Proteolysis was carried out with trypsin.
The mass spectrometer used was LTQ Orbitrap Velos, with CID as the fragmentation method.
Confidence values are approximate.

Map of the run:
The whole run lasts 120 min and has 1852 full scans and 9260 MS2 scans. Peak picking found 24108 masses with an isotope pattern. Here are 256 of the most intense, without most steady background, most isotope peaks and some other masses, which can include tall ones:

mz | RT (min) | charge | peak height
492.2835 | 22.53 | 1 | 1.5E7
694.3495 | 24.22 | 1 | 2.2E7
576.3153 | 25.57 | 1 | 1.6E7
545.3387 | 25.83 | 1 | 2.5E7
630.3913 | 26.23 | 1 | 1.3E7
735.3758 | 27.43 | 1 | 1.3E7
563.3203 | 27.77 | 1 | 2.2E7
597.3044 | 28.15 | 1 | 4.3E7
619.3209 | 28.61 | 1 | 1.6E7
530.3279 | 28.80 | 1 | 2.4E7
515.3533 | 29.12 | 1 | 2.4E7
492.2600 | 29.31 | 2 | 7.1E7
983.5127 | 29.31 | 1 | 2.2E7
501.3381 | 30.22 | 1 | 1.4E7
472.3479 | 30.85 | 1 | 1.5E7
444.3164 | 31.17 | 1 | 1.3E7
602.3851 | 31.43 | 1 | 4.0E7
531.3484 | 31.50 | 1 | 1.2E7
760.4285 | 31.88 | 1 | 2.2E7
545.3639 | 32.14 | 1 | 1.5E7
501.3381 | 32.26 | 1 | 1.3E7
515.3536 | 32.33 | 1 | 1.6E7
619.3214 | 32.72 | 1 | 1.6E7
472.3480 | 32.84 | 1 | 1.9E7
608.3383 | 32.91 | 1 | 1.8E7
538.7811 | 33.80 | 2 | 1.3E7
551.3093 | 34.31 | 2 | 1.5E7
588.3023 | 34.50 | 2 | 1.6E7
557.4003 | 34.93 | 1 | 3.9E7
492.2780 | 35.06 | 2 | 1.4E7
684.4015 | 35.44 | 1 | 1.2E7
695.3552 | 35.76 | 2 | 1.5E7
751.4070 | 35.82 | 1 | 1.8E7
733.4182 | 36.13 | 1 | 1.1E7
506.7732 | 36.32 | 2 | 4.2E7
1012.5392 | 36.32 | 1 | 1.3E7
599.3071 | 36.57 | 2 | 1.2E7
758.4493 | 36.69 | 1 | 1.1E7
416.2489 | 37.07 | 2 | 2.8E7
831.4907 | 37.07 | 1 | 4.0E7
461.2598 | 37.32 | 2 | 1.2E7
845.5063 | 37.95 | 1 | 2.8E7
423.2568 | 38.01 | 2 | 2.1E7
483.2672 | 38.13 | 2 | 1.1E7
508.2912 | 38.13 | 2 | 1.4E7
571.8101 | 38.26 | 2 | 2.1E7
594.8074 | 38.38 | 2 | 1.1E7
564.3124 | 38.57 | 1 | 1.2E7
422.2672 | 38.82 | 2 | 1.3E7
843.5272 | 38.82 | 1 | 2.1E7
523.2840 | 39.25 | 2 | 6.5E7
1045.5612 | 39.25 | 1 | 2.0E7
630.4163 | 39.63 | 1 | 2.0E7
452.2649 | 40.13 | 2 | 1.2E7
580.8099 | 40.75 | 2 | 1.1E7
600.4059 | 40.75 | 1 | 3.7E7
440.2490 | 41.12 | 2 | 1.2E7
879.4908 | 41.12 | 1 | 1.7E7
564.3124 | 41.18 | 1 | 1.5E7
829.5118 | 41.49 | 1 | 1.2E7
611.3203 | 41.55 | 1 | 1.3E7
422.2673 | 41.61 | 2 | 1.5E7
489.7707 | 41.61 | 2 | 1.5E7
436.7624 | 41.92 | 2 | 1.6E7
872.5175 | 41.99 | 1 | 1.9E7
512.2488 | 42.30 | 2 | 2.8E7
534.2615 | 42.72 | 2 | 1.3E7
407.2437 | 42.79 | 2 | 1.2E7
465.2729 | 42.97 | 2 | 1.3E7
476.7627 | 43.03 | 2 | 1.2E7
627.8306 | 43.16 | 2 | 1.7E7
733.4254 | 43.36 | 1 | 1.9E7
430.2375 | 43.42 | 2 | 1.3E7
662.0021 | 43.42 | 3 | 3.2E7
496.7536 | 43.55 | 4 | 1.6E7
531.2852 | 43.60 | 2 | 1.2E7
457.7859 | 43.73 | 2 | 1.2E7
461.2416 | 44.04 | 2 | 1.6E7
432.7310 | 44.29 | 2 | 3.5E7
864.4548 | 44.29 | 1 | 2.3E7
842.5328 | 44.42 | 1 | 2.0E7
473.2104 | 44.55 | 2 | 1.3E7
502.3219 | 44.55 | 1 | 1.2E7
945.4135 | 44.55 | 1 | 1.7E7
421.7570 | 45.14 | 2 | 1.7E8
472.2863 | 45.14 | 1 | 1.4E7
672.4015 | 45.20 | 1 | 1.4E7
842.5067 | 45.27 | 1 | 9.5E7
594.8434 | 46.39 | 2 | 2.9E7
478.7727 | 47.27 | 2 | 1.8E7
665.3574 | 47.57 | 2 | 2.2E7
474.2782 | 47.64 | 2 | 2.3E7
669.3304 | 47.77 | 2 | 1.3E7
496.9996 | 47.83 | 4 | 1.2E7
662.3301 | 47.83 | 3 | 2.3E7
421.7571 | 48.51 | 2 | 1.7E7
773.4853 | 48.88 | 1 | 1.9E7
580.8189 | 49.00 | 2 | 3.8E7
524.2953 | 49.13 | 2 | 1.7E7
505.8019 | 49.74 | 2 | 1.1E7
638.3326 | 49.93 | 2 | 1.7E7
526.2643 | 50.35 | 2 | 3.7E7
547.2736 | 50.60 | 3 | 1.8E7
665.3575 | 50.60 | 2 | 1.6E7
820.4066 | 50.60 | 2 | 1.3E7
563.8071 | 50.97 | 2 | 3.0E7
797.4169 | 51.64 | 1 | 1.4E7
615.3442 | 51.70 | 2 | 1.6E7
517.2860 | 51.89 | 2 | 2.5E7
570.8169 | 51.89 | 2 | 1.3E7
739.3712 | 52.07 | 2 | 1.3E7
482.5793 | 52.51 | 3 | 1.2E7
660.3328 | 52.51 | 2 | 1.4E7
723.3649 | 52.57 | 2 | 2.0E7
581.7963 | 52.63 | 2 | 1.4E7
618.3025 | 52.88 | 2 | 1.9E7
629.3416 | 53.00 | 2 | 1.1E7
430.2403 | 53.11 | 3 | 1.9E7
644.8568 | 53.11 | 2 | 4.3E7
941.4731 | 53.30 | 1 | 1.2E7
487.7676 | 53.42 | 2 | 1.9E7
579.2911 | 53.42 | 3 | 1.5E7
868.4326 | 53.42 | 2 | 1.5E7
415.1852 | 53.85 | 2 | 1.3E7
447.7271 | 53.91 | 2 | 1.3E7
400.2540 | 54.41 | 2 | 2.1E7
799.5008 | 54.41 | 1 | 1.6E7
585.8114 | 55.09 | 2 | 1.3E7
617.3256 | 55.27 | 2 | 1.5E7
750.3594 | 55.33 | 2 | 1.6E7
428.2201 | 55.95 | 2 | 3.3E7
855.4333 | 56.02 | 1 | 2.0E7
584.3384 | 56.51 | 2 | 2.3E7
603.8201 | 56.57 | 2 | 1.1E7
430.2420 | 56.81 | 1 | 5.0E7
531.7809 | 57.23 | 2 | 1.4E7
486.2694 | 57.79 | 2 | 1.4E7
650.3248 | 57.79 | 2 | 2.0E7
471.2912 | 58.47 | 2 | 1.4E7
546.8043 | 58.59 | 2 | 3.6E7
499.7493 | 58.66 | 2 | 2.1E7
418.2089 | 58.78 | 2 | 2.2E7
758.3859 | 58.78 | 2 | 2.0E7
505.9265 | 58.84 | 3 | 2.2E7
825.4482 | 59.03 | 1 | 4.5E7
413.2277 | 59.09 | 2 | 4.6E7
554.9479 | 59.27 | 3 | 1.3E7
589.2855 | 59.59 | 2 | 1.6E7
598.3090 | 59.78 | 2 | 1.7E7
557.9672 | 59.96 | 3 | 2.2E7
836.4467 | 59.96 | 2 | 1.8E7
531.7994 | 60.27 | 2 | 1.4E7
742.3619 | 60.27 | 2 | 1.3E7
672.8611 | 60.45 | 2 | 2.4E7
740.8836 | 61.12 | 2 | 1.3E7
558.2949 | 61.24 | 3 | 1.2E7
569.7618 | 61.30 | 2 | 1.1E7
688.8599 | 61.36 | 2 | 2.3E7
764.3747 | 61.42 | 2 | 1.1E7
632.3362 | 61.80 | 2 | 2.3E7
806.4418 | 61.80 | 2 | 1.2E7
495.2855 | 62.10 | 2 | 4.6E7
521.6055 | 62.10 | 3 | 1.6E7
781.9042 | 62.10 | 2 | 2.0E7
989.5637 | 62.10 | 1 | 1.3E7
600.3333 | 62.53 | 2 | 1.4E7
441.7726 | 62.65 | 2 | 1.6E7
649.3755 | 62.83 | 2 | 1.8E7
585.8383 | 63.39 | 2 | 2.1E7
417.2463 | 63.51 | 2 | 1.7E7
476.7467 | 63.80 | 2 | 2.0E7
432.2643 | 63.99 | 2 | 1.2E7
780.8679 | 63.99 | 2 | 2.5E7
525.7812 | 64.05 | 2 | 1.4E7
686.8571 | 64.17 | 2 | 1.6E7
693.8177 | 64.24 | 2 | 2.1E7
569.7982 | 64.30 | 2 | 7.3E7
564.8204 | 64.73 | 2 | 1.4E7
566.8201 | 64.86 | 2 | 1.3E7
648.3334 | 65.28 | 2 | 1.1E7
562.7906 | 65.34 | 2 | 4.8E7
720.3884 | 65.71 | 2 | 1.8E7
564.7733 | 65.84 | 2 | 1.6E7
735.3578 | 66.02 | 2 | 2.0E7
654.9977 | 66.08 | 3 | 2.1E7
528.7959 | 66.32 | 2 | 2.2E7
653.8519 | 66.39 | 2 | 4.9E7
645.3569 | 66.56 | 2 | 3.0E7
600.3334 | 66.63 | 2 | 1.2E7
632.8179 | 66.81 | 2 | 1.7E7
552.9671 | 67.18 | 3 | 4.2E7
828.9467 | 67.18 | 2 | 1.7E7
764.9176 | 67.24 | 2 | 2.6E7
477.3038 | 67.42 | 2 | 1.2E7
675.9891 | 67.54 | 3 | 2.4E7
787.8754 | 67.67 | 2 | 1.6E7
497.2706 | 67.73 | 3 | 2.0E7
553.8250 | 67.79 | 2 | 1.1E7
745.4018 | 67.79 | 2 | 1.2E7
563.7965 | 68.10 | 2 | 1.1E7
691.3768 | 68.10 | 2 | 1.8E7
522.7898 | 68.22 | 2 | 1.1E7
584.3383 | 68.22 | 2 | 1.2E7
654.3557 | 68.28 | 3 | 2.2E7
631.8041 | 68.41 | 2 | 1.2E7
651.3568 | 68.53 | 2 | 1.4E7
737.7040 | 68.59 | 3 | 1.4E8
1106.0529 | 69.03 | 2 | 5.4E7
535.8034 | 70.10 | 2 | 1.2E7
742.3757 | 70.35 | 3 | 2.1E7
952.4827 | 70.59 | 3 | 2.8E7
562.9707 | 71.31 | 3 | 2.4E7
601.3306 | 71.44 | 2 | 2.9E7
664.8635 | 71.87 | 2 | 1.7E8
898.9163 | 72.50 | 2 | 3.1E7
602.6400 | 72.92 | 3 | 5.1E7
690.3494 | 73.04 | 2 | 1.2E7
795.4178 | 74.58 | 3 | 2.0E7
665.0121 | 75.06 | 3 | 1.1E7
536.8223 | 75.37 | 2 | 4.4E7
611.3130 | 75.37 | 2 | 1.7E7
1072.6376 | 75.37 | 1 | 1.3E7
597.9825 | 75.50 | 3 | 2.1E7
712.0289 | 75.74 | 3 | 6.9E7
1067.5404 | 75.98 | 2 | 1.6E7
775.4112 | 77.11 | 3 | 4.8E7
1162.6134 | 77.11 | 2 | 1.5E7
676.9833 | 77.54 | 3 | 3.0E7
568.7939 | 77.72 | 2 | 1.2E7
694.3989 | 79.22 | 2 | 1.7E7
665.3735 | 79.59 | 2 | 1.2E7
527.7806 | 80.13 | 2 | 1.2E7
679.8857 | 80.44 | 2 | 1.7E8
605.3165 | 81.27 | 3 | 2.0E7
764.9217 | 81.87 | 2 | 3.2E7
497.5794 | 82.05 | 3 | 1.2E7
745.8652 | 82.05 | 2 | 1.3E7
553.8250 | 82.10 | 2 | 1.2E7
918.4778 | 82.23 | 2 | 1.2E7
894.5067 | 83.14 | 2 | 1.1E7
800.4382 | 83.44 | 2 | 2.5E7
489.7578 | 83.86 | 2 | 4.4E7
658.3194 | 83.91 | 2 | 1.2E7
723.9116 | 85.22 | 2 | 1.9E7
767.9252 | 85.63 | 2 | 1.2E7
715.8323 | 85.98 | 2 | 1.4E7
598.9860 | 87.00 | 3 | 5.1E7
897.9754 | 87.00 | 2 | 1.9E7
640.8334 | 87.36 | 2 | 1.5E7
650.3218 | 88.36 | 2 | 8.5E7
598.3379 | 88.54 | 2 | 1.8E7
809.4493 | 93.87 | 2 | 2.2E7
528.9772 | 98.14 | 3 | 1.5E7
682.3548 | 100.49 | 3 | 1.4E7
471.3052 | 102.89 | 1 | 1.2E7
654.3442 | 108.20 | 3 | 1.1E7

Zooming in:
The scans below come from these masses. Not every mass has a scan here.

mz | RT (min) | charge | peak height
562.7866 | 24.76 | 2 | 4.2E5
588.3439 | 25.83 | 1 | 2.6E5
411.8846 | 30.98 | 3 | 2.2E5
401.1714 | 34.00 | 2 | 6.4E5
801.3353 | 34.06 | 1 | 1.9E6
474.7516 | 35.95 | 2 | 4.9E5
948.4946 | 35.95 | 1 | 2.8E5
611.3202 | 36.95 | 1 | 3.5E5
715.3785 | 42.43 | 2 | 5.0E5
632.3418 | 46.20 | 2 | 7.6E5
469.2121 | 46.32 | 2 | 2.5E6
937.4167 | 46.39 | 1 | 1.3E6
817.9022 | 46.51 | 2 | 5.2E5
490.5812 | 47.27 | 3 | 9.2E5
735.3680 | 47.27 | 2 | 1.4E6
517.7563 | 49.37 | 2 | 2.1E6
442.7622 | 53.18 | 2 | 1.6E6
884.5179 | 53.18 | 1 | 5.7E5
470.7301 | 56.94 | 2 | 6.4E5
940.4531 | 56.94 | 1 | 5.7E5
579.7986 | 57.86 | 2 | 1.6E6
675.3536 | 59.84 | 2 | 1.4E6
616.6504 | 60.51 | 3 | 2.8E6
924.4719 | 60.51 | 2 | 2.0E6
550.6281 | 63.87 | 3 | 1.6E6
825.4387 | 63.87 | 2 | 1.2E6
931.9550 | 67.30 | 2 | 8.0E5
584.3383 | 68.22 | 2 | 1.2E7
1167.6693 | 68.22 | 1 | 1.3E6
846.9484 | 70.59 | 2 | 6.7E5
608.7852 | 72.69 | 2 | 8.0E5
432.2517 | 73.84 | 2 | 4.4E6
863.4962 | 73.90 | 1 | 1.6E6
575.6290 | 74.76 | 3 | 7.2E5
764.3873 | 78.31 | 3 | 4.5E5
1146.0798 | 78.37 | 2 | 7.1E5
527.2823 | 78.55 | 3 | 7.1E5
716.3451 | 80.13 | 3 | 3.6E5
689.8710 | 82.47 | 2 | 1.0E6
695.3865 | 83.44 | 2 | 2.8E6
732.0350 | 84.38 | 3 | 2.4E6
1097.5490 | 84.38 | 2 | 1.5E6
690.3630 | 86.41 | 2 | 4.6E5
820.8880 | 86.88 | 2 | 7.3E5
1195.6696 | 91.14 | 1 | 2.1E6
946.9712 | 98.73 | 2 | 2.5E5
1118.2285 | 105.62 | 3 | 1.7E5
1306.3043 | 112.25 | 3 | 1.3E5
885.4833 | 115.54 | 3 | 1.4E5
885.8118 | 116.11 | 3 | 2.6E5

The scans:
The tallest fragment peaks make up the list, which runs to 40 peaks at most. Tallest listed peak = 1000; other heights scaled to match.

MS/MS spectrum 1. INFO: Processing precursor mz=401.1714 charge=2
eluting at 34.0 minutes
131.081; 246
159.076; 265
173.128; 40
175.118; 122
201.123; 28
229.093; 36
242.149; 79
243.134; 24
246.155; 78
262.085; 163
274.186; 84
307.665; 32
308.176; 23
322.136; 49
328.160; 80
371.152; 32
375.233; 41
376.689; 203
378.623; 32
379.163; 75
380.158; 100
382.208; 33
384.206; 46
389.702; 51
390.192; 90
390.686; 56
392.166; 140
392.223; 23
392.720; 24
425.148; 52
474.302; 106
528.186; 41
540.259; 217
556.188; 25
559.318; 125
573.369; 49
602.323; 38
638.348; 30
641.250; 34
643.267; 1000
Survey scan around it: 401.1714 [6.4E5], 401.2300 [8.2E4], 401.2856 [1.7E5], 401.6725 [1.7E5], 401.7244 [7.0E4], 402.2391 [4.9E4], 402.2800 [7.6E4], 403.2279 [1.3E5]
Best match: SACYMAR
Confidence in the match: 95%
Alternative assignments: nothing close
Matched peaks:
131.08,a2
159.08,b2
175.12,y1
246.16,y2
262.09,b3
322.14,y5^2
392.17,precursor-H2O^2
425.15,b4
540.26,y4
556.19,b5
643.27,y5

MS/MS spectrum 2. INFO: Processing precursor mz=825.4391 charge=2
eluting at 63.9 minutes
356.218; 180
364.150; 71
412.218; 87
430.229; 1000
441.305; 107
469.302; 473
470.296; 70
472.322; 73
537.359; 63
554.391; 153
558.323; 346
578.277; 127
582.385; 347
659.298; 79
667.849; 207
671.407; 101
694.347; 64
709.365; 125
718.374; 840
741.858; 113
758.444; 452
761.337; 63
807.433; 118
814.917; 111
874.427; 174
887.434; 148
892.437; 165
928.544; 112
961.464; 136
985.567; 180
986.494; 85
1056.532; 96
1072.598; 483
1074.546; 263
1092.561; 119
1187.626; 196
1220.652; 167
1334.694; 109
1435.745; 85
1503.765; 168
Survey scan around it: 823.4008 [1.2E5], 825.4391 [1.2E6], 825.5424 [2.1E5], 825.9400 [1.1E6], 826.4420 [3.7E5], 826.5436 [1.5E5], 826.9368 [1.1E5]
Best match: TLTFDSGGISLKPADK
Confidence in the match: 99%
Alternative assignments: nothing close
Matched peaks:
364.15,int. TFD
412.22,y4-H2O
430.23,y4
558.32,y5
578.28,b5
667.85,y13^2
671.41,y6
709.37,y14-H2O^2
718.37,y14^2
758.44,y7
874.43,b9-H2O
892.44,b9
928.54,y9
961.46,b10-H2O
985.57,y10
1072.60,y11
1074.55,b11-H2O
1092.56,b11
1187.63,y12
1220.65,b12
1334.69,y13
1435.75,y14
1503.77,b15

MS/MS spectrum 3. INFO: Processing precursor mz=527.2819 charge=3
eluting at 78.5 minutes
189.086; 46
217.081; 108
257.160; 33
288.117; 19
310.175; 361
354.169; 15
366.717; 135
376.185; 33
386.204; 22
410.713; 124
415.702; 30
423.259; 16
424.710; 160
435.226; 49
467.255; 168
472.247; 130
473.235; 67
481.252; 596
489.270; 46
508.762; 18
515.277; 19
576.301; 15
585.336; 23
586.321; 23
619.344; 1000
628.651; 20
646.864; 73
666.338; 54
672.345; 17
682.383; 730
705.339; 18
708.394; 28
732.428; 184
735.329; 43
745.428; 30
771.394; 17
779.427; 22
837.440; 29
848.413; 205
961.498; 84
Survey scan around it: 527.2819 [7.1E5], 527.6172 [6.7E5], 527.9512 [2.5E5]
Best match: SQ(+0.98)AGKDFLLPQ(+0.98)VFK
Confidence in the match: 90%
Alternative assignments: nothing close
Matched peaks:
189.09,a2
217.08,b2
257.16,int. AGK
288.12,b3
310.18,y5^2
366.72,y6^2
376.19,int. DFL
386.20,int. Q(+0.98)AGK
415.70,b8-H2O^2
423.26,y7^2
424.71,b8^2
472.25,b9-H2O^2
473.24,b5
481.25,b9^2
489.27,int. DFLL
619.34,y5
646.86,y11^2
682.38,y12^2
732.43,y6
735.33,b7
848.41,b8
961.50,b9

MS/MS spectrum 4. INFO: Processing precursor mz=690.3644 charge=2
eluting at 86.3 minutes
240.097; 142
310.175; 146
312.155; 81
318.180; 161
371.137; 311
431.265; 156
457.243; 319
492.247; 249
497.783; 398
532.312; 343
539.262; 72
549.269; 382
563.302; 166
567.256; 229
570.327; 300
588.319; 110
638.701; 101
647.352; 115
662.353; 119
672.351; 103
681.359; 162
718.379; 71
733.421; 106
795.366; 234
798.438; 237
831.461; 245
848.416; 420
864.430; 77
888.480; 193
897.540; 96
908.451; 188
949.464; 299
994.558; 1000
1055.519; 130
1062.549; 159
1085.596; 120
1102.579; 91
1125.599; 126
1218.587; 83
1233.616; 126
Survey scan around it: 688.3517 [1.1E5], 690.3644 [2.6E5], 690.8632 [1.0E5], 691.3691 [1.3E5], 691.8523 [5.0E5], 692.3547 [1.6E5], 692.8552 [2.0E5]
Best match: GFILTGQ(+0.98)LGDVMK
Confidence in the match: 95%
Alternative assignments: nothing close
Matched peaks:
318.18,b3
431.27,b4
492.25,y4
532.31,b5
549.27,y5
588.32,y11^2
662.35,y6
681.36,precursor-H2O^2
718.38,b7
831.46,b8
848.42,y8
888.48,b9
949.46,y9
1062.55,y10
1102.58,b11
1233.62,b12

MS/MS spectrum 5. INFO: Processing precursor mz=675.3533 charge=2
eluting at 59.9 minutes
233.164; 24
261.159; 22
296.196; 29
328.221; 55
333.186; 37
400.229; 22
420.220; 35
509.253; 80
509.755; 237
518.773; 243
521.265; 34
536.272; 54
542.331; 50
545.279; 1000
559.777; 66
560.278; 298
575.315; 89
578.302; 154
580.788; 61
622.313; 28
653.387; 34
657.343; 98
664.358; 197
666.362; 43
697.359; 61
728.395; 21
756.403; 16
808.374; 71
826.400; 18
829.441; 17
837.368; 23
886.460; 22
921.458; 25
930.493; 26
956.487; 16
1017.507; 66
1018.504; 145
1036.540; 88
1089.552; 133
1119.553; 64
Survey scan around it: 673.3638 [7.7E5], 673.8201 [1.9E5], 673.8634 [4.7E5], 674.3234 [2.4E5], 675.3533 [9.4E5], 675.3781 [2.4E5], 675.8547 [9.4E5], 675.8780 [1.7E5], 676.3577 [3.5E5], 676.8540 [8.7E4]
Best match: IFPAIN(+0.98)ATTSGTR
Confidence in the match: 95%
Alternative assignments: nothing close
Matched peaks:
233.16,a2
261.16,b2
333.19,y3
420.22,y4
521.27,y5
536.27,y11-H2O^2
542.33,b5
545.28,y11^2
622.31,y6
728.40,b7
808.37,y8
829.44,b8
921.46,y9
930.49,b9
1089.55,y11

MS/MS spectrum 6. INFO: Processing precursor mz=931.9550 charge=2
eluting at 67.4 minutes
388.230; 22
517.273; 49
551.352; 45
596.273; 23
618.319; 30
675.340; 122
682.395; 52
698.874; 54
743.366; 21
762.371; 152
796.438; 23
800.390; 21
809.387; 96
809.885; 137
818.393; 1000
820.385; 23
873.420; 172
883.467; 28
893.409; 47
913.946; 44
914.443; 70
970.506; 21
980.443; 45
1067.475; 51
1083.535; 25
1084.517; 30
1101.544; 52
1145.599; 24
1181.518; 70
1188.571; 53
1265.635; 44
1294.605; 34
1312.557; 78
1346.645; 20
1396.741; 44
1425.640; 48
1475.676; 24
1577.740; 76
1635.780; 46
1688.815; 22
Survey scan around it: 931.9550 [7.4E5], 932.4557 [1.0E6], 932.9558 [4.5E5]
Best match: NIPIIMNSSMSGTENVR
Confidence in the match: 99%
Alternative assignments: nothing close
Matched peaks:
388.23,y3
517.27,y4
551.35,b5
618.32,y5
675.34,y6
682.40,b6
762.37,y7
796.44,b7
809.39,y15-H2O^2
809.89,y15-NH3^2
818.39,y15^2
883.47,b8
893.41,y8
970.51,b9
980.44,y9
1067.48,y10
1083.54,b10-H2O
1084.52,b10-NH3
1101.54,b10
1181.52,y11
1188.57,b11
1312.56,y12
1346.65,b13
1425.64,y13
1475.68,b14
1635.78,y15

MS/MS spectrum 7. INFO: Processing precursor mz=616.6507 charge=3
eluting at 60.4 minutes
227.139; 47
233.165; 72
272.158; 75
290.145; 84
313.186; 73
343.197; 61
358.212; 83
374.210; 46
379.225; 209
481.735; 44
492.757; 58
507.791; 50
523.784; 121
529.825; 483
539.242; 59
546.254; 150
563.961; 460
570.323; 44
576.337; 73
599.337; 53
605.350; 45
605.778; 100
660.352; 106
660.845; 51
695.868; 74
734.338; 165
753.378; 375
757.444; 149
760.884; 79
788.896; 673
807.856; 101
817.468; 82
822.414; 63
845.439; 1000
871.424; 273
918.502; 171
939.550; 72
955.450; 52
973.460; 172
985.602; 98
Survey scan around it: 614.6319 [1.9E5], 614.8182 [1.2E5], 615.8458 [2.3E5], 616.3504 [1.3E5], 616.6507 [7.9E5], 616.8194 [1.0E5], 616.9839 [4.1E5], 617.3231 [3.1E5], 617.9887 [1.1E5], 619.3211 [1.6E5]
Best match: SALADASSMKEPEIASIK
Confidence in the match: 90%
Alternative assignments: nothing close
Matched peaks:
272.16,b3
343.20,b4
379.23,y7^2
481.74,b10^2
507.79,y9^2
546.25,b11^2
563.96,y16^3
660.35,y12^2
695.87,y13^2
753.38,y14^2
757.44,y7
788.90,y15^2
845.44,y16^2

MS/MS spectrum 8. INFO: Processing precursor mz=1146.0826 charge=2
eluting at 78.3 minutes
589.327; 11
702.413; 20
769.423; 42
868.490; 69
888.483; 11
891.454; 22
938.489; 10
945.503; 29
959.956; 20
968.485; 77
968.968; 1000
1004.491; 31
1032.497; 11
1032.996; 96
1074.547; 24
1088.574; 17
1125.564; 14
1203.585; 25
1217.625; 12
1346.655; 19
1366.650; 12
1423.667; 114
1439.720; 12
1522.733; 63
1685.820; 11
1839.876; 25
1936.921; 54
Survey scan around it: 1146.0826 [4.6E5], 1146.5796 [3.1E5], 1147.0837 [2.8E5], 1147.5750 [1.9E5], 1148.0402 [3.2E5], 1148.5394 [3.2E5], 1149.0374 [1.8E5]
Best match: LIGAPPGYVGYEEGGQ(+0.98)LTEAIR
Confidence in the match: 95%
Alternative assignments: nothing close
Matched peaks:
589.33,y5
702.41,y6
769.42,b8
868.49,b9
888.48,y8
945.50,y9
959.96,y18-H2O^2
968.97,y18^2
1004.49,y19^2
1033.00,y20^2
1074.55,y10
1088.57,b11
1203.59,y11
1217.63,b12
1346.66,b13
1366.65,y12
1423.67,y13
1522.73,y14
1685.82,y15
1839.88,y17
1936.92,y18

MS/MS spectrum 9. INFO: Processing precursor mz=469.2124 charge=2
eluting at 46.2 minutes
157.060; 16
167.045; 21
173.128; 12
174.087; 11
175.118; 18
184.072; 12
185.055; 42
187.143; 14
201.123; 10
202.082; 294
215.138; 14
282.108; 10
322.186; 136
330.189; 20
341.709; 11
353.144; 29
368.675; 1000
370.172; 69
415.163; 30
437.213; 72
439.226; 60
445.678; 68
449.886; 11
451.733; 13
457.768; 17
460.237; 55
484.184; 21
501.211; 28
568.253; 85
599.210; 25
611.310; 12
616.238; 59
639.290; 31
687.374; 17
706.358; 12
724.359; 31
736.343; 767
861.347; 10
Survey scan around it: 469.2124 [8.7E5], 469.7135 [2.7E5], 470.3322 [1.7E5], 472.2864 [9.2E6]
Best match: SNPAMDFR
Confidence in the match: 99%
Alternative assignments: nothing close
Matched peaks:
174.09,a2
175.12,y1
184.07,b2-H2O
185.06,b2-NH3
202.08,b2
282.11,b3-NH3
322.19,y2
353.14,b4-NH3
368.68,y6^2
370.17,b4
415.16,int. PAMD
437.21,y3
484.18,b5-NH3
501.21,b5
568.25,y4
599.21,b6-NH3
616.24,b6
639.29,y5
736.34,y6

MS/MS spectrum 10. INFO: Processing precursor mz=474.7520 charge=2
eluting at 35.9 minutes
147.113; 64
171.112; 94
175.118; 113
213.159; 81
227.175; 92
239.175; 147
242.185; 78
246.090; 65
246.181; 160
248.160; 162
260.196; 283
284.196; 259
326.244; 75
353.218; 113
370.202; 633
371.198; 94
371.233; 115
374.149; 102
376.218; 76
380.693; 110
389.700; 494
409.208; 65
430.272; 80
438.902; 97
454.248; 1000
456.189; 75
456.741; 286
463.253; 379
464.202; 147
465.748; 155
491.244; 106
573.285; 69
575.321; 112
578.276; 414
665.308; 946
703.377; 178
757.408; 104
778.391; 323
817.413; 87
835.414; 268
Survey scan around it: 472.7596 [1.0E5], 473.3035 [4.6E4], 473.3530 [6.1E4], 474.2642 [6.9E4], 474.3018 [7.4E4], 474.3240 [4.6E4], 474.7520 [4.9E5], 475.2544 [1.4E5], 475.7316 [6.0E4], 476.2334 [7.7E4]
Best match: LGLSSDQTK
Confidence in the match: 99%
Alternative assignments: nothing close
Matched peaks:
147.11,y1
171.11,b2
248.16,y2
284.20,b3
353.22,b4-H2O
376.22,y3
380.69,y7-H2O^2
389.70,y7^2
409.21,y8-H2O^2
465.75,precursor-H2O^2
491.24,y4
573.29,b6
578.28,y5
665.31,y6
778.39,y7
835.41,y8

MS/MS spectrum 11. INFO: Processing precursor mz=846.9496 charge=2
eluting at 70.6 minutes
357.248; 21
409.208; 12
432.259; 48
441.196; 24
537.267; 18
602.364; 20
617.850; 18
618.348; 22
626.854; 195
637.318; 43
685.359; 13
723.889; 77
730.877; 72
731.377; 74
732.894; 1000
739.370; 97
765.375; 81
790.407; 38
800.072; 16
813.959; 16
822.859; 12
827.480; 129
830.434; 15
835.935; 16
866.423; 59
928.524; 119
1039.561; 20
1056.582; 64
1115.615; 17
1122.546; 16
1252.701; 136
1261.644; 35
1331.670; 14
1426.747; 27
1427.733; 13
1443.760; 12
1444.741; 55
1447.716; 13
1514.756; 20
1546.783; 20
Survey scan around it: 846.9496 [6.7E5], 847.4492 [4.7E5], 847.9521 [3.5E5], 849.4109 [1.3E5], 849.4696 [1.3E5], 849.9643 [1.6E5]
Best match: LDPDPVQTPQGLWVK
Confidence in the match: 99%
Alternative assignments: nothing close
Matched peaks:
409.21,int. PDPV
432.26,y3
441.20,b4
537.27,int. PDPVQ
602.36,y5
617.85,y11-H2O^2
618.35,y11-H2O^2 M+1
626.85,y11^2
637.32,b6
723.89,y13-H2O^2
732.89,y13^2
765.38,b7
790.41,y14^2
827.48,y7
866.42,b8
928.52,y8
1039.56,y9-NH3
1056.58,y9
1252.70,y11
1261.64,b12
1447.72,b13
1546.78,b14

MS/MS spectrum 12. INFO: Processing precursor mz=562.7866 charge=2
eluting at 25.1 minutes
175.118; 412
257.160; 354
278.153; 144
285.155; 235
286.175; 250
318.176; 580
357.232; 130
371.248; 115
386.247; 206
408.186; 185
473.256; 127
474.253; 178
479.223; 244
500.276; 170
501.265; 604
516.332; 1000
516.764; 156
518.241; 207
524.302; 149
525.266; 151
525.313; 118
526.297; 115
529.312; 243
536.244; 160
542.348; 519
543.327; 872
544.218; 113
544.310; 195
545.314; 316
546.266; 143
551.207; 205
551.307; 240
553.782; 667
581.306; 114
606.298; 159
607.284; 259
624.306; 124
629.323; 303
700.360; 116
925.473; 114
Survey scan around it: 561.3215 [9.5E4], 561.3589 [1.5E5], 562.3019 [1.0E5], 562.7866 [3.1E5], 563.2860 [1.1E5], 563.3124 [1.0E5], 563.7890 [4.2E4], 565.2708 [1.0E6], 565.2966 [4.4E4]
Best match: QAGPAAGAPAKEG
Confidence in the match: 90%
Alternative assignments: nothing close
Matched peaks:
408.19,b5-NH3
479.22,b6-NH3
501.27,y5
525.27,b12^2
536.24,b7-NH3
553.78,precursor-H2O^2
606.30,b8-H2O
607.28,b8-NH3
624.31,b8
629.32,y7
700.36,y8
925.47,y11

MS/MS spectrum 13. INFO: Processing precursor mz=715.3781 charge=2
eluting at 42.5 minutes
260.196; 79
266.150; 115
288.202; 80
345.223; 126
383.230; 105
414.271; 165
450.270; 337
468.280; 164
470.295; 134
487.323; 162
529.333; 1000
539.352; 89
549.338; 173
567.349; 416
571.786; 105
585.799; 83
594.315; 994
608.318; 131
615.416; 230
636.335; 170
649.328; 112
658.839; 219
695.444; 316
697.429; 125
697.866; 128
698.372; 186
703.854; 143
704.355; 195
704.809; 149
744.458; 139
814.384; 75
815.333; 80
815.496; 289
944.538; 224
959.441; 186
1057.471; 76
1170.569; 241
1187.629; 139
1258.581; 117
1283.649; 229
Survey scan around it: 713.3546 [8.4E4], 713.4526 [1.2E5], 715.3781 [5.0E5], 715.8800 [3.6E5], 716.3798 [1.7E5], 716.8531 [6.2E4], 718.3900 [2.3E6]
Best match: IENEEAQ(+0.98)KNILK
Confidence in the match: 99%
Alternative assignments: nothing close
Matched peaks:
260.20,y2
470.30,y4-NH3
487.32,y4
585.80,y10-NH3^2
594.32,y10^2
615.42,y5
658.84,y11^2
744.46,y6
815.33,b7
815.50,y7
944.54,y8
1057.47,b9
1170.57,b10
1187.63,y10
1283.65,b11

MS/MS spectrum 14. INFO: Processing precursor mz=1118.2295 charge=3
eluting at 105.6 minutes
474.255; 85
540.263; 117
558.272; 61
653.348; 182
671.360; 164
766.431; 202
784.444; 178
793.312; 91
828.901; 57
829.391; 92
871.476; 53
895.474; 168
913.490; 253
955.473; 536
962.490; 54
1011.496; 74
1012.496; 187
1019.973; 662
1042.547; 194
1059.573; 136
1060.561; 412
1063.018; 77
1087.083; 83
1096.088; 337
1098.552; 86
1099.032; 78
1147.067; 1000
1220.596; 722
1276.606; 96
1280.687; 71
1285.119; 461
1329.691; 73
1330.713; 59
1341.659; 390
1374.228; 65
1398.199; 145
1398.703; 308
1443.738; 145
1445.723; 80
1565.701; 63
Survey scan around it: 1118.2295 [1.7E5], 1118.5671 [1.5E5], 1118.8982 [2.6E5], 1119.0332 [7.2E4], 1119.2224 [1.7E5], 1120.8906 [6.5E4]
Best match: SIEDLLLQ(+0.98)FPATNPRPGAPDLSLLGEGMDER
Confidence in the match: 90%
Alternative assignments: nothing close
Matched peaks:
540.26,b5-H2O
558.27,b5
653.35,b6-H2O
671.36,b6
766.43,b7-H2O
784.44,b7
793.31,y7
828.90,y16^2
895.47,b8-H2O
913.49,b8
955.47,y18^2
1012.50,y19^2
1042.55,b9-H2O
1060.56,b9
1063.02,y20^2
1147.07,y22^2
1220.60,y23^2
1276.61,y24-NH3^2
1280.69,b24^2
1285.12,y24^2
1329.69,b12
1341.66,y25^2
1398.20,y26^2
1398.70,y26^2 M+1
1443.74,b13

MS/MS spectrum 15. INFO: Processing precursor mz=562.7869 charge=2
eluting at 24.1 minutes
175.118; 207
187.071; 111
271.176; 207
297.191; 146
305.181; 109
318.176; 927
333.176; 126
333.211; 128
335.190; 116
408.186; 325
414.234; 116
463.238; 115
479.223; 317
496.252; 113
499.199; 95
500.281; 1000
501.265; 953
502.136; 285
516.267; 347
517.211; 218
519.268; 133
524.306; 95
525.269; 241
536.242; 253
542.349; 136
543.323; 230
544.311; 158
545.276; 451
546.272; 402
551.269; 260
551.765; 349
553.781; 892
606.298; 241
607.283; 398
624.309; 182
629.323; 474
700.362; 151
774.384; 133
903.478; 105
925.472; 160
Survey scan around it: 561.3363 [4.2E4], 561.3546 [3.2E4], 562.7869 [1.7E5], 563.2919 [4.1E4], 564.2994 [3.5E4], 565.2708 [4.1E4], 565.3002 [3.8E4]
The same precursor as scan 12. Shared peaks include that scan's b8, b12^2, y5, y7, y8 and y11.
Best match: QAGPAAGAPAKEG
Confidence in the match: 99%
Alternative assignments: nothing close
Matched peaks:
187.07,y2-H2O
297.19,int. PAK
333.18,y3
408.19,b5-NH3
463.24,y11^2
479.22,b6-NH3
496.25,b6
501.27,y5
516.27,b12-H2O^2
525.27,b12^2
536.24,b7-NH3
553.78,precursor-H2O^2
606.30,b8-H2O
607.28,b8-NH3
624.31,b8
629.32,y7
700.36,y8
774.38,b10-H2O
925.47,y11

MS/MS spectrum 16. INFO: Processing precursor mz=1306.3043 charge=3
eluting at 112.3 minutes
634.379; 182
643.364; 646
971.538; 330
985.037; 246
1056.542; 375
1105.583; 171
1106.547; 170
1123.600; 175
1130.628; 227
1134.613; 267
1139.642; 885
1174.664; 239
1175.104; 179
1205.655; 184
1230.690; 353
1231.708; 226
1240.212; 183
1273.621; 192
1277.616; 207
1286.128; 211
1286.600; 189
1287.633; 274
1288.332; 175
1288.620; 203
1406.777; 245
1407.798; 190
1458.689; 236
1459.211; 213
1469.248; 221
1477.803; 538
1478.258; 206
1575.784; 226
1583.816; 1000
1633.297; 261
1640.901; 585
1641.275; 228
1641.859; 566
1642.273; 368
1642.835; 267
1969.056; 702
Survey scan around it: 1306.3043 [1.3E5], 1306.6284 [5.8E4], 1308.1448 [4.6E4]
Best match: ENN(+0.98)IYDPDQKYGEGVLVVGSEDLFKEINDSLLSSK selected as M+1
Confidence in the match: 20%
Alternative assignments: ENNIYDPDQKYGEGVLVVGSEDLFKEINDSLLSSK selected as M+2, probability 20%; EN(+0.98)NIYDPDQKYGEGVLVVGSEDLFKEINDSLLSSK selected as M+1, probability 15%
Matched peaks (best match):
634.38,y6
1105.58,y10
1469.25,y27-NH3^2
1583.82,y29^2

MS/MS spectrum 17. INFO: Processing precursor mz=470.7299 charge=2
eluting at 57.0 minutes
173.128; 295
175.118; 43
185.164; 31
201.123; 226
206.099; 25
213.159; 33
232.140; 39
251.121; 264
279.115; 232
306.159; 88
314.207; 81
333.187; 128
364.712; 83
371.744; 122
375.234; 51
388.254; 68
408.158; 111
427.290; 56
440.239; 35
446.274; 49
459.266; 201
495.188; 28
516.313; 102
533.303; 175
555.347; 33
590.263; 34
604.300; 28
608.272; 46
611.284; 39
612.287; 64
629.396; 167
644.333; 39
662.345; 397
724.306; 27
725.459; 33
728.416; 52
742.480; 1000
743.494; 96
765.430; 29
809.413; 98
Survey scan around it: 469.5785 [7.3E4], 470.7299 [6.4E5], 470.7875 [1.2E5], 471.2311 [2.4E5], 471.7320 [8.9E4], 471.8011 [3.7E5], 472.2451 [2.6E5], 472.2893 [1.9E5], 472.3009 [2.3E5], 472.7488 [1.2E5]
Best match: MFESLTGR
Confidence in the match: 99%
Alternative assignments: nothing close
Matched peaks:
175.12,y1
232.14,y2
251.12,a2
279.12,b2
333.19,y3
408.16,b3
446.27,y4
495.19,b4
533.30,y5
590.26,b5-H2O
608.27,b5
644.33,y6-H2O
662.35,y6
809.41,y7

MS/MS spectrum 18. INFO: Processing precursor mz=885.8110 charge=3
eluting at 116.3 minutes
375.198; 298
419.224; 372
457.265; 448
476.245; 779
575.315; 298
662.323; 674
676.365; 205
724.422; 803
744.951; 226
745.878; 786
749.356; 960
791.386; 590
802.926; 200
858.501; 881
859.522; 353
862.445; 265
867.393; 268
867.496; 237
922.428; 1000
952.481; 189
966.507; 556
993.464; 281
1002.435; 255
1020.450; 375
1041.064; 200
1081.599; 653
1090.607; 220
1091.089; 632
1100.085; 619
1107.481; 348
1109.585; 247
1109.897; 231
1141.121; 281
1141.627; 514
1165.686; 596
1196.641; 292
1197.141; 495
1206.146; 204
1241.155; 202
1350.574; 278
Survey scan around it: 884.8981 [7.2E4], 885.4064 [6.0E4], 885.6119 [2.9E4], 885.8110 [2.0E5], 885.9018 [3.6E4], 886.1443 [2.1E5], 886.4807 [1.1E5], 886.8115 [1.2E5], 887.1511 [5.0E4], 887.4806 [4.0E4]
Best match: IQ(+0.98)LTPGITLNIPIISSAMDTVTEAR
Confidence in the match: 85%
Alternative assignments: nothing close
Matched peaks:
375.20,y3
457.27,b4
476.25,y4
575.32,y5
676.37,y6
724.42,b7
745.88,y14^2
791.39,y7
922.43,y8
966.51,y18^2
993.46,y9
1091.09,y21-H2O^2
1100.09,y21^2
1165.69,b11

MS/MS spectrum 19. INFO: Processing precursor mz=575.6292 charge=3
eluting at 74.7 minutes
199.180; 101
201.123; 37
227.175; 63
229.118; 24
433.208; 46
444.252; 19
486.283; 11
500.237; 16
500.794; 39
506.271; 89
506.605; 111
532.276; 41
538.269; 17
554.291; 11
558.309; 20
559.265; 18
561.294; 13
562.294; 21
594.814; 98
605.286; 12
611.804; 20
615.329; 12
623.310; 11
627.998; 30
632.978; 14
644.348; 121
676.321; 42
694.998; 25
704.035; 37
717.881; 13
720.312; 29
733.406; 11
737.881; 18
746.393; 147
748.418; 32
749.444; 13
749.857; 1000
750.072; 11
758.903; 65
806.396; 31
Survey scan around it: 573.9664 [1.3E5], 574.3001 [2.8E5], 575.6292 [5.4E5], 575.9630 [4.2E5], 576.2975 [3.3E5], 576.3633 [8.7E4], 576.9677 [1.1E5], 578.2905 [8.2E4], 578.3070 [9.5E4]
Best match: LIFEDMDKGVSEITK
Confidence in the match: 90%
Alternative assignments: nothing close
Matched peaks:
199.18,a2
227.18,b2
500.24,y13^3
554.29,y10^2
611.80,y11^2
676.32,y12^2
733.41,y7
749.86,y13^2
806.40,y14^2

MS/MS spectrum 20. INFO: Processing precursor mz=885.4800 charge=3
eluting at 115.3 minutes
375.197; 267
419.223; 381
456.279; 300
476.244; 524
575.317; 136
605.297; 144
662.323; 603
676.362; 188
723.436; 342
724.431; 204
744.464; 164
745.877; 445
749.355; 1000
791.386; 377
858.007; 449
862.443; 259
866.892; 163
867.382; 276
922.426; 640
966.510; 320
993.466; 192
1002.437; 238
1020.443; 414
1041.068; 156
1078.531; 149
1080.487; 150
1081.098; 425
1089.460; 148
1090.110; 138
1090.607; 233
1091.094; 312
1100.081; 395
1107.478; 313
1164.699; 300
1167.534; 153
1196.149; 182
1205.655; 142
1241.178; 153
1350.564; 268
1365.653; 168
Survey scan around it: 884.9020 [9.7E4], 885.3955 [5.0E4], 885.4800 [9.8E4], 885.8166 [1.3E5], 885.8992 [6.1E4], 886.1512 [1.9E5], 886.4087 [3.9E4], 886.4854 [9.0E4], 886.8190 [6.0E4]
Compared with scan 18, this peptide measures about 0.99 Da lighter. The peaks in common include scan 18's y5, y6, y7, y8, y9, y14^2, y18^2 and y21^2. Shifted by that mass: that scan's b4 to 456.28, b7 to 723.44, b11 to 1164.70.
Best match: IQLTPGITLNIPIISSAMDTVTEAR
Confidence in the match: 99%
Alternative assignments: nothing close
Matched peaks:
375.20,y3
456.28,b4
476.24,y4
575.32,y5
676.36,y6
723.44,b7
745.88,y14^2
791.39,y7
922.43,y8
966.51,y18^2
993.47,y9
1080.49,y10
1091.09,y21-H2O^2
1100.08,y21^2
1164.70,b11
1167.53,y11

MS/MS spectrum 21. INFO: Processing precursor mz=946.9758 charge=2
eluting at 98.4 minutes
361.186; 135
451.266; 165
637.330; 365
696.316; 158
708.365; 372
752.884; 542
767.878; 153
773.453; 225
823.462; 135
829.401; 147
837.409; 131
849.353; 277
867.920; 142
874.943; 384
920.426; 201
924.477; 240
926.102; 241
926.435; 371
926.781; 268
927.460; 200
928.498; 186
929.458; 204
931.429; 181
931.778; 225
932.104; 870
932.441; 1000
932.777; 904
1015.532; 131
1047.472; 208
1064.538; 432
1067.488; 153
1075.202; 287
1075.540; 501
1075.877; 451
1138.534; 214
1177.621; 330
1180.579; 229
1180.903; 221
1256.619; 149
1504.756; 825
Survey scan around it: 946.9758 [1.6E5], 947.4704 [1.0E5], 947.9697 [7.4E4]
Best match: SGPFPTELINEAGEYLR
Confidence in the match: 90%
Alternative assignments: nothing close
Matched peaks:
451.27,y3
637.33,y5
708.37,y6
752.88,y13^2
829.40,b8
837.41,y7
874.94,y15^2
924.48,b9-H2O
1064.54,y9
1177.62,y10
1256.62,b12
1504.76,y13

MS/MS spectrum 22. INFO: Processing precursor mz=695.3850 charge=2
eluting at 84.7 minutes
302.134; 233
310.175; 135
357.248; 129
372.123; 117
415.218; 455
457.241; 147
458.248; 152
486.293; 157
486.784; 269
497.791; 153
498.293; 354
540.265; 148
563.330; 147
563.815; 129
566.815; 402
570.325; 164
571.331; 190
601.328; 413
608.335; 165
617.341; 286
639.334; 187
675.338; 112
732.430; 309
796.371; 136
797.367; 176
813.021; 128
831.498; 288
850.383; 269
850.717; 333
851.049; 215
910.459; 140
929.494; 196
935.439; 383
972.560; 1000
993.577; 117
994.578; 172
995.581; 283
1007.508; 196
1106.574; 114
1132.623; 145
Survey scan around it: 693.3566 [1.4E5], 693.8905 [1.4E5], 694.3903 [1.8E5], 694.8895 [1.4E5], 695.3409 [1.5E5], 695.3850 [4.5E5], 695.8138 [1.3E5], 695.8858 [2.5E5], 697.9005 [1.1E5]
Best match: no confident match

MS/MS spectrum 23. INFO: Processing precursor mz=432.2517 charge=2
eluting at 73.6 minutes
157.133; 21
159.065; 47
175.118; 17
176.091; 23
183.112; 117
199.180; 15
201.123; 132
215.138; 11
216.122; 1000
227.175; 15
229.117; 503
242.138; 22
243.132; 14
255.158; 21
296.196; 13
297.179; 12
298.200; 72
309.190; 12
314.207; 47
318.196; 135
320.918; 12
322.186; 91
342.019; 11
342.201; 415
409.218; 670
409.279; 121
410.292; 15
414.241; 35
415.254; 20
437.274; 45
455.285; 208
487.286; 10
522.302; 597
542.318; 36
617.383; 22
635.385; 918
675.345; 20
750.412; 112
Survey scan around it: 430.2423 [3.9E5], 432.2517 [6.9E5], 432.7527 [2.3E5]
Best match: IDILSFR
Confidence in the match: 99%
Alternative assignments: nothing close
Matched peaks:
175.12,y1
199.18,int. IL-CO
201.12,a2
227.18,int. IL
229.12,b2
309.19,y5-H2O^2
314.21,a3
318.20,y5^2
322.19,y2
342.20,b3
409.22,y3
437.27,b4-H2O
455.29,b4
522.30,y4
542.32,b5
635.39,y5
750.41,y6

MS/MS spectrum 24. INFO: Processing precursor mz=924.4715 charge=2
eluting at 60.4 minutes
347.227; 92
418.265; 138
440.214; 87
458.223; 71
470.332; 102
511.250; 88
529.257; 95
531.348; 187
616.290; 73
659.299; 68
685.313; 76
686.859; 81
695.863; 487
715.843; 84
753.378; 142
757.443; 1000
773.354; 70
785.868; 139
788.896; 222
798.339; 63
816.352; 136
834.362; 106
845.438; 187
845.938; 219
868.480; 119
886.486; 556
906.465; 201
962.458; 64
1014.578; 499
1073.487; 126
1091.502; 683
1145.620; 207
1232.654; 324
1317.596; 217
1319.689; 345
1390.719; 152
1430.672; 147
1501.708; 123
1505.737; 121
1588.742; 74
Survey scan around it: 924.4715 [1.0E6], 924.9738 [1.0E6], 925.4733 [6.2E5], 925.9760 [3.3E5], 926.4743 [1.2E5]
Same neutral mass as scan 7, at another charge and at about the same time. Shared peaks include that scan's y7, y13^2, y14^2, y15^2 and y16^2.
Best match: SALADASSMKEPEIASIK
Confidence in the match: 99%
Alternative assignments: nothing close
Matched peaks:
347.23,y3
418.27,y4
440.21,b5-H2O
458.22,b5
511.25,b6-H2O
529.26,b6
531.35,y5
616.29,b7
659.30,b13^2
685.31,b8-H2O
686.86,y13-H2O^2
695.86,y13^2
715.84,b14^2
753.38,y14^2
757.44,y7
785.87,b16-H2O^2
788.90,y15^2
816.35,b9-H2O
834.36,b9
845.44,y16^2
845.94,y16^2 M+1
868.48,y8-H2O
886.49,y8
962.46,b10
1014.58,y9
1073.49,b11-H2O
1091.50,b11
1145.62,y10
1232.65,y11
1317.60,b13
1319.69,y12
1390.72,y13
1430.67,b14
1501.71,b15
1505.74,y14
1588.74,b16

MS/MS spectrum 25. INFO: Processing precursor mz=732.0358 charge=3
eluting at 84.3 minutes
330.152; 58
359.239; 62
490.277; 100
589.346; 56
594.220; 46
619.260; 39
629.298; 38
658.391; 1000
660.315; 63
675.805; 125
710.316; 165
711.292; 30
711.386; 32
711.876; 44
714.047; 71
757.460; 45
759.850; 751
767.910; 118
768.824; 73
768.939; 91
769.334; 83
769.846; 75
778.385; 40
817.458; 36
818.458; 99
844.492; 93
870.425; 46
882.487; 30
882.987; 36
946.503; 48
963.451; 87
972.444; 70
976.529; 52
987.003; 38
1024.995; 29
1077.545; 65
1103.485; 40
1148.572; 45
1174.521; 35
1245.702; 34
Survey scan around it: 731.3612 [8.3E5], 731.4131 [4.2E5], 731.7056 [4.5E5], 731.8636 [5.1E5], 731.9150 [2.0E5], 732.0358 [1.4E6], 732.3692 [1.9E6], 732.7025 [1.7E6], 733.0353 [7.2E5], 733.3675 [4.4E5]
Best match: DAMEFKPDATMISVPAPFVK
Confidence in the match: 90%
Alternative assignments: nothing close
Matched peaks:
594.22,b5
619.26,b11^2
629.30,int. PDATMI
658.39,y6
675.81,b12^2
710.32,b13-H2O^2
757.46,y7
759.85,b14-H2O^2
844.49,y8

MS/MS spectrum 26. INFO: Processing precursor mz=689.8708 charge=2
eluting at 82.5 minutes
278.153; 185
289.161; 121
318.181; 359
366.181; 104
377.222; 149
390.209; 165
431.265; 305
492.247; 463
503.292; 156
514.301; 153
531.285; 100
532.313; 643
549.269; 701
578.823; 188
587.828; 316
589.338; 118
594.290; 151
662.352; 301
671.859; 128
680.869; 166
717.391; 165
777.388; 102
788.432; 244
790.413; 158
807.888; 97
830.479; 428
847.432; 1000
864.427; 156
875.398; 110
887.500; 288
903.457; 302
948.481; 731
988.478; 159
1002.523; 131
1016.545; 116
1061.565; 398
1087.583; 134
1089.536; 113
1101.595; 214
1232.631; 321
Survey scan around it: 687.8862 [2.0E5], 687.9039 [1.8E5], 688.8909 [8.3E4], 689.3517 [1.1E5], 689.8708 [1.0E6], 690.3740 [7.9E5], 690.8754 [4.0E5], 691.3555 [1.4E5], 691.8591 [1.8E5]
Compared with scan 4, the neutral mass is about 0.99 Da lighter. The peaks in common include scan 4's b3, b4, b5, y4, y5 and y6. Moved by the same mass: scan 4's b7 to 717.39, b8 to 830.48, b9 to 887.50, b11 to 1101.60, b12 to 1232.63.
Best match: GFILTGQLGDVMK
Confidence in the match: 99%
Alternative assignments: nothing close
Matched peaks:
278.15,y2
318.18,b3
377.22,y3
431.27,b4
492.25,y4
514.30,b5-H2O
531.29,y10^2
532.31,b5
549.27,y5
578.82,y11-H2O^2
587.83,y11^2
589.34,b6
662.35,y6
680.87,precursor-H2O^2
717.39,b7
790.41,y7
830.48,b8
847.43,y8
887.50,b9
948.48,y9
1002.52,b10
1061.57,y10
1101.60,b11
1232.63,b12

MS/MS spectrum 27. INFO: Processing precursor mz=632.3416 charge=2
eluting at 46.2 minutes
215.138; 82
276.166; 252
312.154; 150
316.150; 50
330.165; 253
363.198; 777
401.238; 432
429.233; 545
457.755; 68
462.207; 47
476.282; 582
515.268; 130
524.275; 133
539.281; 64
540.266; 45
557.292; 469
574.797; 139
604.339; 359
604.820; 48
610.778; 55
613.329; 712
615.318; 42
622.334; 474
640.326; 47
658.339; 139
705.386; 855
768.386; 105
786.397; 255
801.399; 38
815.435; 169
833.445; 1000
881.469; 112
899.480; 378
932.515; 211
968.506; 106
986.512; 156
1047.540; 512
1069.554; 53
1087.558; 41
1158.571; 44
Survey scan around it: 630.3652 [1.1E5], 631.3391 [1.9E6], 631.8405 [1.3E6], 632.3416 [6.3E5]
Best match: LTDVQTQLSTR selected as M+2
Confidence in the match: 99%
Alternative assignments: nothing close
Matched peaks:
215.14,b2
276.17,y2
312.15,b3-H2O
316.15,int. TDV
330.17,b3
363.20,y3
401.24,a4
429.23,b4
457.76,y8-H2O^2
476.28,y4
515.27,y9-H2O^2
524.28,y9^2
539.28,b5-H2O
540.27,b5-NH3
557.29,b5
574.80,y10^2
604.34,y5
622.33,precursor-H2O^2
640.33,b6-H2O
658.34,b6
705.39,y6
768.39,b7-H2O
786.40,b7
815.44,y7-H2O
833.45,y7
881.47,b8-H2O
899.48,b8
932.52,y8
968.51,b9-H2O
986.51,b9
1047.54,y9
1069.55,b10-H2O
1087.56,b10

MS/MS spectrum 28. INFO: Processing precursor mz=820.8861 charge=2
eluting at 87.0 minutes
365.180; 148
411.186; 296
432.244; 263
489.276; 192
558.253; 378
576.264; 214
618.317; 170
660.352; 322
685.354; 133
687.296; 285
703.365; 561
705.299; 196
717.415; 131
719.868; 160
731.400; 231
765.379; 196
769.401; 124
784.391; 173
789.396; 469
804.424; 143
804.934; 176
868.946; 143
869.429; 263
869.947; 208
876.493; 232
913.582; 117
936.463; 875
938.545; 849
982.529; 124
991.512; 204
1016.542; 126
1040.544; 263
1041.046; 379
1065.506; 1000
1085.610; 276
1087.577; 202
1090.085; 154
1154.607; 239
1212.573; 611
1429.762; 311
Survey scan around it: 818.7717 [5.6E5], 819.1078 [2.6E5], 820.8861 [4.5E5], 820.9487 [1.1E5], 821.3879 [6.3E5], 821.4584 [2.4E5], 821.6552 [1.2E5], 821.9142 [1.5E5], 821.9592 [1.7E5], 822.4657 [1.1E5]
Best match: EGELFEFEDLDVAK
Confidence in the match: 90%
Alternative assignments: nothing close
Matched peaks:
411.19,b4-H2O
432.24,y4
558.25,b5-H2O
576.26,b5
660.35,y6
687.30,b6-H2O
705.30,b6
789.40,y7
936.46,y8
1065.51,y9
1212.57,y10

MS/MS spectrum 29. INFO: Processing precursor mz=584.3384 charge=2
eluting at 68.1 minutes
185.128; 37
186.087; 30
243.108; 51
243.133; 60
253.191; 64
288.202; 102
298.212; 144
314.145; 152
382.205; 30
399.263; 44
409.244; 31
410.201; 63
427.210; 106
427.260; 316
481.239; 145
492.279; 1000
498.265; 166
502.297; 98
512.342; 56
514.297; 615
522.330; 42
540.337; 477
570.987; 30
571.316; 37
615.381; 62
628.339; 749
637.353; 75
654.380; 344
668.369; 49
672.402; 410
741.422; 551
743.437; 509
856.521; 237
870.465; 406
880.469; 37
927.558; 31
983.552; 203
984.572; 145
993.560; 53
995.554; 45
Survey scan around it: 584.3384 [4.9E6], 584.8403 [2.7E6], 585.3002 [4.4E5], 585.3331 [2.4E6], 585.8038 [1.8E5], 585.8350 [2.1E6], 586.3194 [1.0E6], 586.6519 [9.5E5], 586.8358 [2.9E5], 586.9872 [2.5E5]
Best match: ALLEINPELR
Confidence in the match: 99%
Alternative assignments: nothing close
Matched peaks:
185.13,b2
243.13,int. LE
288.20,y2
298.21,b3
409.24,b4-H2O
492.28,y8^2
512.34,a5
514.30,y4
522.33,b5-H2O
540.34,b5
628.34,y5
637.35,b6-NH3
654.38,b6
741.42,y6
870.47,y7
880.47,b8
983.55,y8
993.56,b9

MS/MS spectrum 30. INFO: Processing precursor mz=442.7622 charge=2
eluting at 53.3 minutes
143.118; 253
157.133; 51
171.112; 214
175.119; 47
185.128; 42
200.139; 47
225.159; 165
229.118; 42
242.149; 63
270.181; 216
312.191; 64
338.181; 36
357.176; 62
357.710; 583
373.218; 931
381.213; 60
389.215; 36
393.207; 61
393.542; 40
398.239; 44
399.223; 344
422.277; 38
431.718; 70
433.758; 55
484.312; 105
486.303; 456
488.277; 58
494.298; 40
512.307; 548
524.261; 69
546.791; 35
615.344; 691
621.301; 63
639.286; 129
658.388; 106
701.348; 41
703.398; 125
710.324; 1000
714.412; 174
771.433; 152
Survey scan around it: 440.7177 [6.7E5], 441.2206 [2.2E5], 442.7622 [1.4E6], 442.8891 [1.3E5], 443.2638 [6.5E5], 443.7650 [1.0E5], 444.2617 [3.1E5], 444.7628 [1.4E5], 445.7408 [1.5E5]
Best match: LGVEIPTR
Confidence in the match: 99%
Alternative assignments: nothing close
Matched peaks:
143.12,a2
171.11,b2
175.12,y1
229.12,int. VE
270.18,b3
312.19,int. IPT
357.71,y6^2
373.22,y3
381.21,b4-H2O
399.22,b4
433.76,precursor-H2O^2
484.31,a5
486.30,y4
494.30,b5-H2O
512.31,b5
615.34,y5
714.41,y6
771.43,y7

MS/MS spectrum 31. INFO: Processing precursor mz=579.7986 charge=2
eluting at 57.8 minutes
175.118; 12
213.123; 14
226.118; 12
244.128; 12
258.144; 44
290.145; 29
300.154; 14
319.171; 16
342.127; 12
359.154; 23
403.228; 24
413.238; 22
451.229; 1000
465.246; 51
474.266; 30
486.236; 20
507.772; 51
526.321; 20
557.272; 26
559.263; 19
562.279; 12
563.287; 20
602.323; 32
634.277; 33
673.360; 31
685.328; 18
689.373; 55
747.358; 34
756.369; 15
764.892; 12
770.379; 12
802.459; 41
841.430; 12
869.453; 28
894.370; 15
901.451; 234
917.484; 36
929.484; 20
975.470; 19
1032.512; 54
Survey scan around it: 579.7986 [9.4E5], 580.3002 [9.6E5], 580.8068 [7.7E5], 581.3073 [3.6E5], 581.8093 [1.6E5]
Best match: SGLPMAQAIDR
Confidence in the match: 99%
Alternative assignments: nothing close
Matched peaks:
175.12,y1
258.14,b3
290.15,y2
300.15,int. AID
403.23,y3
451.23,y8^2
474.27,y4
486.24,b5
507.77,y9^2
557.27,b6
602.32,y5
673.36,y6
685.33,b7
756.37,b8
869.45,b9
901.45,y8

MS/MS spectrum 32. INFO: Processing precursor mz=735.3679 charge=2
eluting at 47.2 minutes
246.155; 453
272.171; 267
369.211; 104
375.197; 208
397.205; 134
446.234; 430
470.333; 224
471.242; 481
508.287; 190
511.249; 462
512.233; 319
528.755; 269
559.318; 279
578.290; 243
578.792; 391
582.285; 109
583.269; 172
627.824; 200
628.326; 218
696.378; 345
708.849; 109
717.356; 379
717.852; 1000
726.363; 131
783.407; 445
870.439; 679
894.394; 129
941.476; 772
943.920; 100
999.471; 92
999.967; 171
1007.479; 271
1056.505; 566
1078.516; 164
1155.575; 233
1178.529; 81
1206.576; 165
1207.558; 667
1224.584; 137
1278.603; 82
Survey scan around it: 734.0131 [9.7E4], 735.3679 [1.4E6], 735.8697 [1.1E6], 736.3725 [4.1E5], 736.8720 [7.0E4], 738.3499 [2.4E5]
Best match: QSVVDASSHLAEAR
Confidence in the match: 99%
Alternative assignments: nothing close
Matched peaks:
246.16,y2
375.20,y3
397.21,b4-NH3
446.23,y4
471.24,y9^2
511.25,b5-H2O
512.23,b5-NH3
528.76,y10^2
559.32,y5
578.29,y11^2
582.29,b6-H2O
583.27,b6-NH3
627.82,y12^2
628.33,y12^2 M+1
696.38,y6
726.36,precursor-H2O^2
783.41,y7
870.44,y8
894.39,b9-NH3
941.48,y9
1007.48,b10-NH3
1056.51,y10
1078.52,b11-NH3
1155.58,y11
1206.58,b12-H2O
1207.56,b12-NH3
1224.58,b12
1278.60,b13-NH3

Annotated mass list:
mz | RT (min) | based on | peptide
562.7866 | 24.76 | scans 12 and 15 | QAGPAAGAPAKEG
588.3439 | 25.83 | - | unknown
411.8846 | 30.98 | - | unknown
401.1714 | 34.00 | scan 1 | SACYMAR
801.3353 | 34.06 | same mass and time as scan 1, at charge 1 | SACYMAR
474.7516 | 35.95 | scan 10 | LGLSSDQTK
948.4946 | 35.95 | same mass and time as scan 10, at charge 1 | LGLSSDQTK
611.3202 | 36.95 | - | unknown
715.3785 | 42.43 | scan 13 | IENEEAQ(+0.98)KNILK
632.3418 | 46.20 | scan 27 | LTDVQTQLSTR selected as M+2
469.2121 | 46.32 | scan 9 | SNPAMDFR
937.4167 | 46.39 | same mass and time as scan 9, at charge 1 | SNPAMDFR
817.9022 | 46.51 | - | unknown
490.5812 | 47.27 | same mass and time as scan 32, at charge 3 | QSVVDASSHLAEAR
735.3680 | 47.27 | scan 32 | QSVVDASSHLAEAR
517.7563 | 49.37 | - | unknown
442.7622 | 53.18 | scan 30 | LGVEIPTR
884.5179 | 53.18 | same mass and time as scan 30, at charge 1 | LGVEIPTR
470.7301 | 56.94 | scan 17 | MFESLTGR
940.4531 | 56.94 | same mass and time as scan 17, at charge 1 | MFESLTGR
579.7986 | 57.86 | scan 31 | SGLPMAQAIDR
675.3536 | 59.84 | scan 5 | IFPAIN(+0.98)ATTSGTR
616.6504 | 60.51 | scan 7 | SALADASSMKEPEIASIK
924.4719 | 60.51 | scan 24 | SALADASSMKEPEIASIK
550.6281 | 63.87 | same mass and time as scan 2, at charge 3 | TLTFDSGGISLKPADK
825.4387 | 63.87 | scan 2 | TLTFDSGGISLKPADK
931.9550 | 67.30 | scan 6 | NIPIIMNSSMSGTENVR
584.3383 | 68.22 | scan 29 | ALLEINPELR
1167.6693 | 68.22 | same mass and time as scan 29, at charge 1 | ALLEINPELR
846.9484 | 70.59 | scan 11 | LDPDPVQTPQGLWVK
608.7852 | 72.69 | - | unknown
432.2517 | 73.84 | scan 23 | IDILSFR
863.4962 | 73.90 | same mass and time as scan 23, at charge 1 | IDILSFR
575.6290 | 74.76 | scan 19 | LIFEDMDKGVSEITK
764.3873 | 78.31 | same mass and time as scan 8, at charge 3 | LIGAPPGYVGYEEGGQ(+0.98)LTEAIR
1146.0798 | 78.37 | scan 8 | LIGAPPGYVGYEEGGQ(+0.98)LTEAIR
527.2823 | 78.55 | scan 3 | SQ(+0.98)AGKDFLLPQ(+0.98)VFK
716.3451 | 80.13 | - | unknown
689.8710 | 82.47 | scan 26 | GFILTGQLGDVMK
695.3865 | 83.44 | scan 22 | unknown
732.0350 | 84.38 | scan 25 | DAMEFKPDATMISVPAPFVK
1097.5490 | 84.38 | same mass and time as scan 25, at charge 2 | DAMEFKPDATMISVPAPFVK
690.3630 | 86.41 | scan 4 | GFILTGQ(+0.98)LGDVMK
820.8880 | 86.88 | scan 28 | EGELFEFEDLDVAK
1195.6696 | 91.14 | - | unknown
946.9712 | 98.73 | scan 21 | SGPFPTELINEAGEYLR
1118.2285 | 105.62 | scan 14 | SIEDLLLQ(+0.98)FPATNPRPGAPDLSLLGEGMDER
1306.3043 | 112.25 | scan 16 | ENN(+0.98)IYDPDQKYGEGVLVVGSEDLFKEINDSLLSSK selected as M+1 (only a guess)
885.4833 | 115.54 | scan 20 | IQLTPGITLNIPIISSAMDTVTEAR
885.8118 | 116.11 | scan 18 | IQ(+0.98)LTPGITLNIPIISSAMDTVTEAR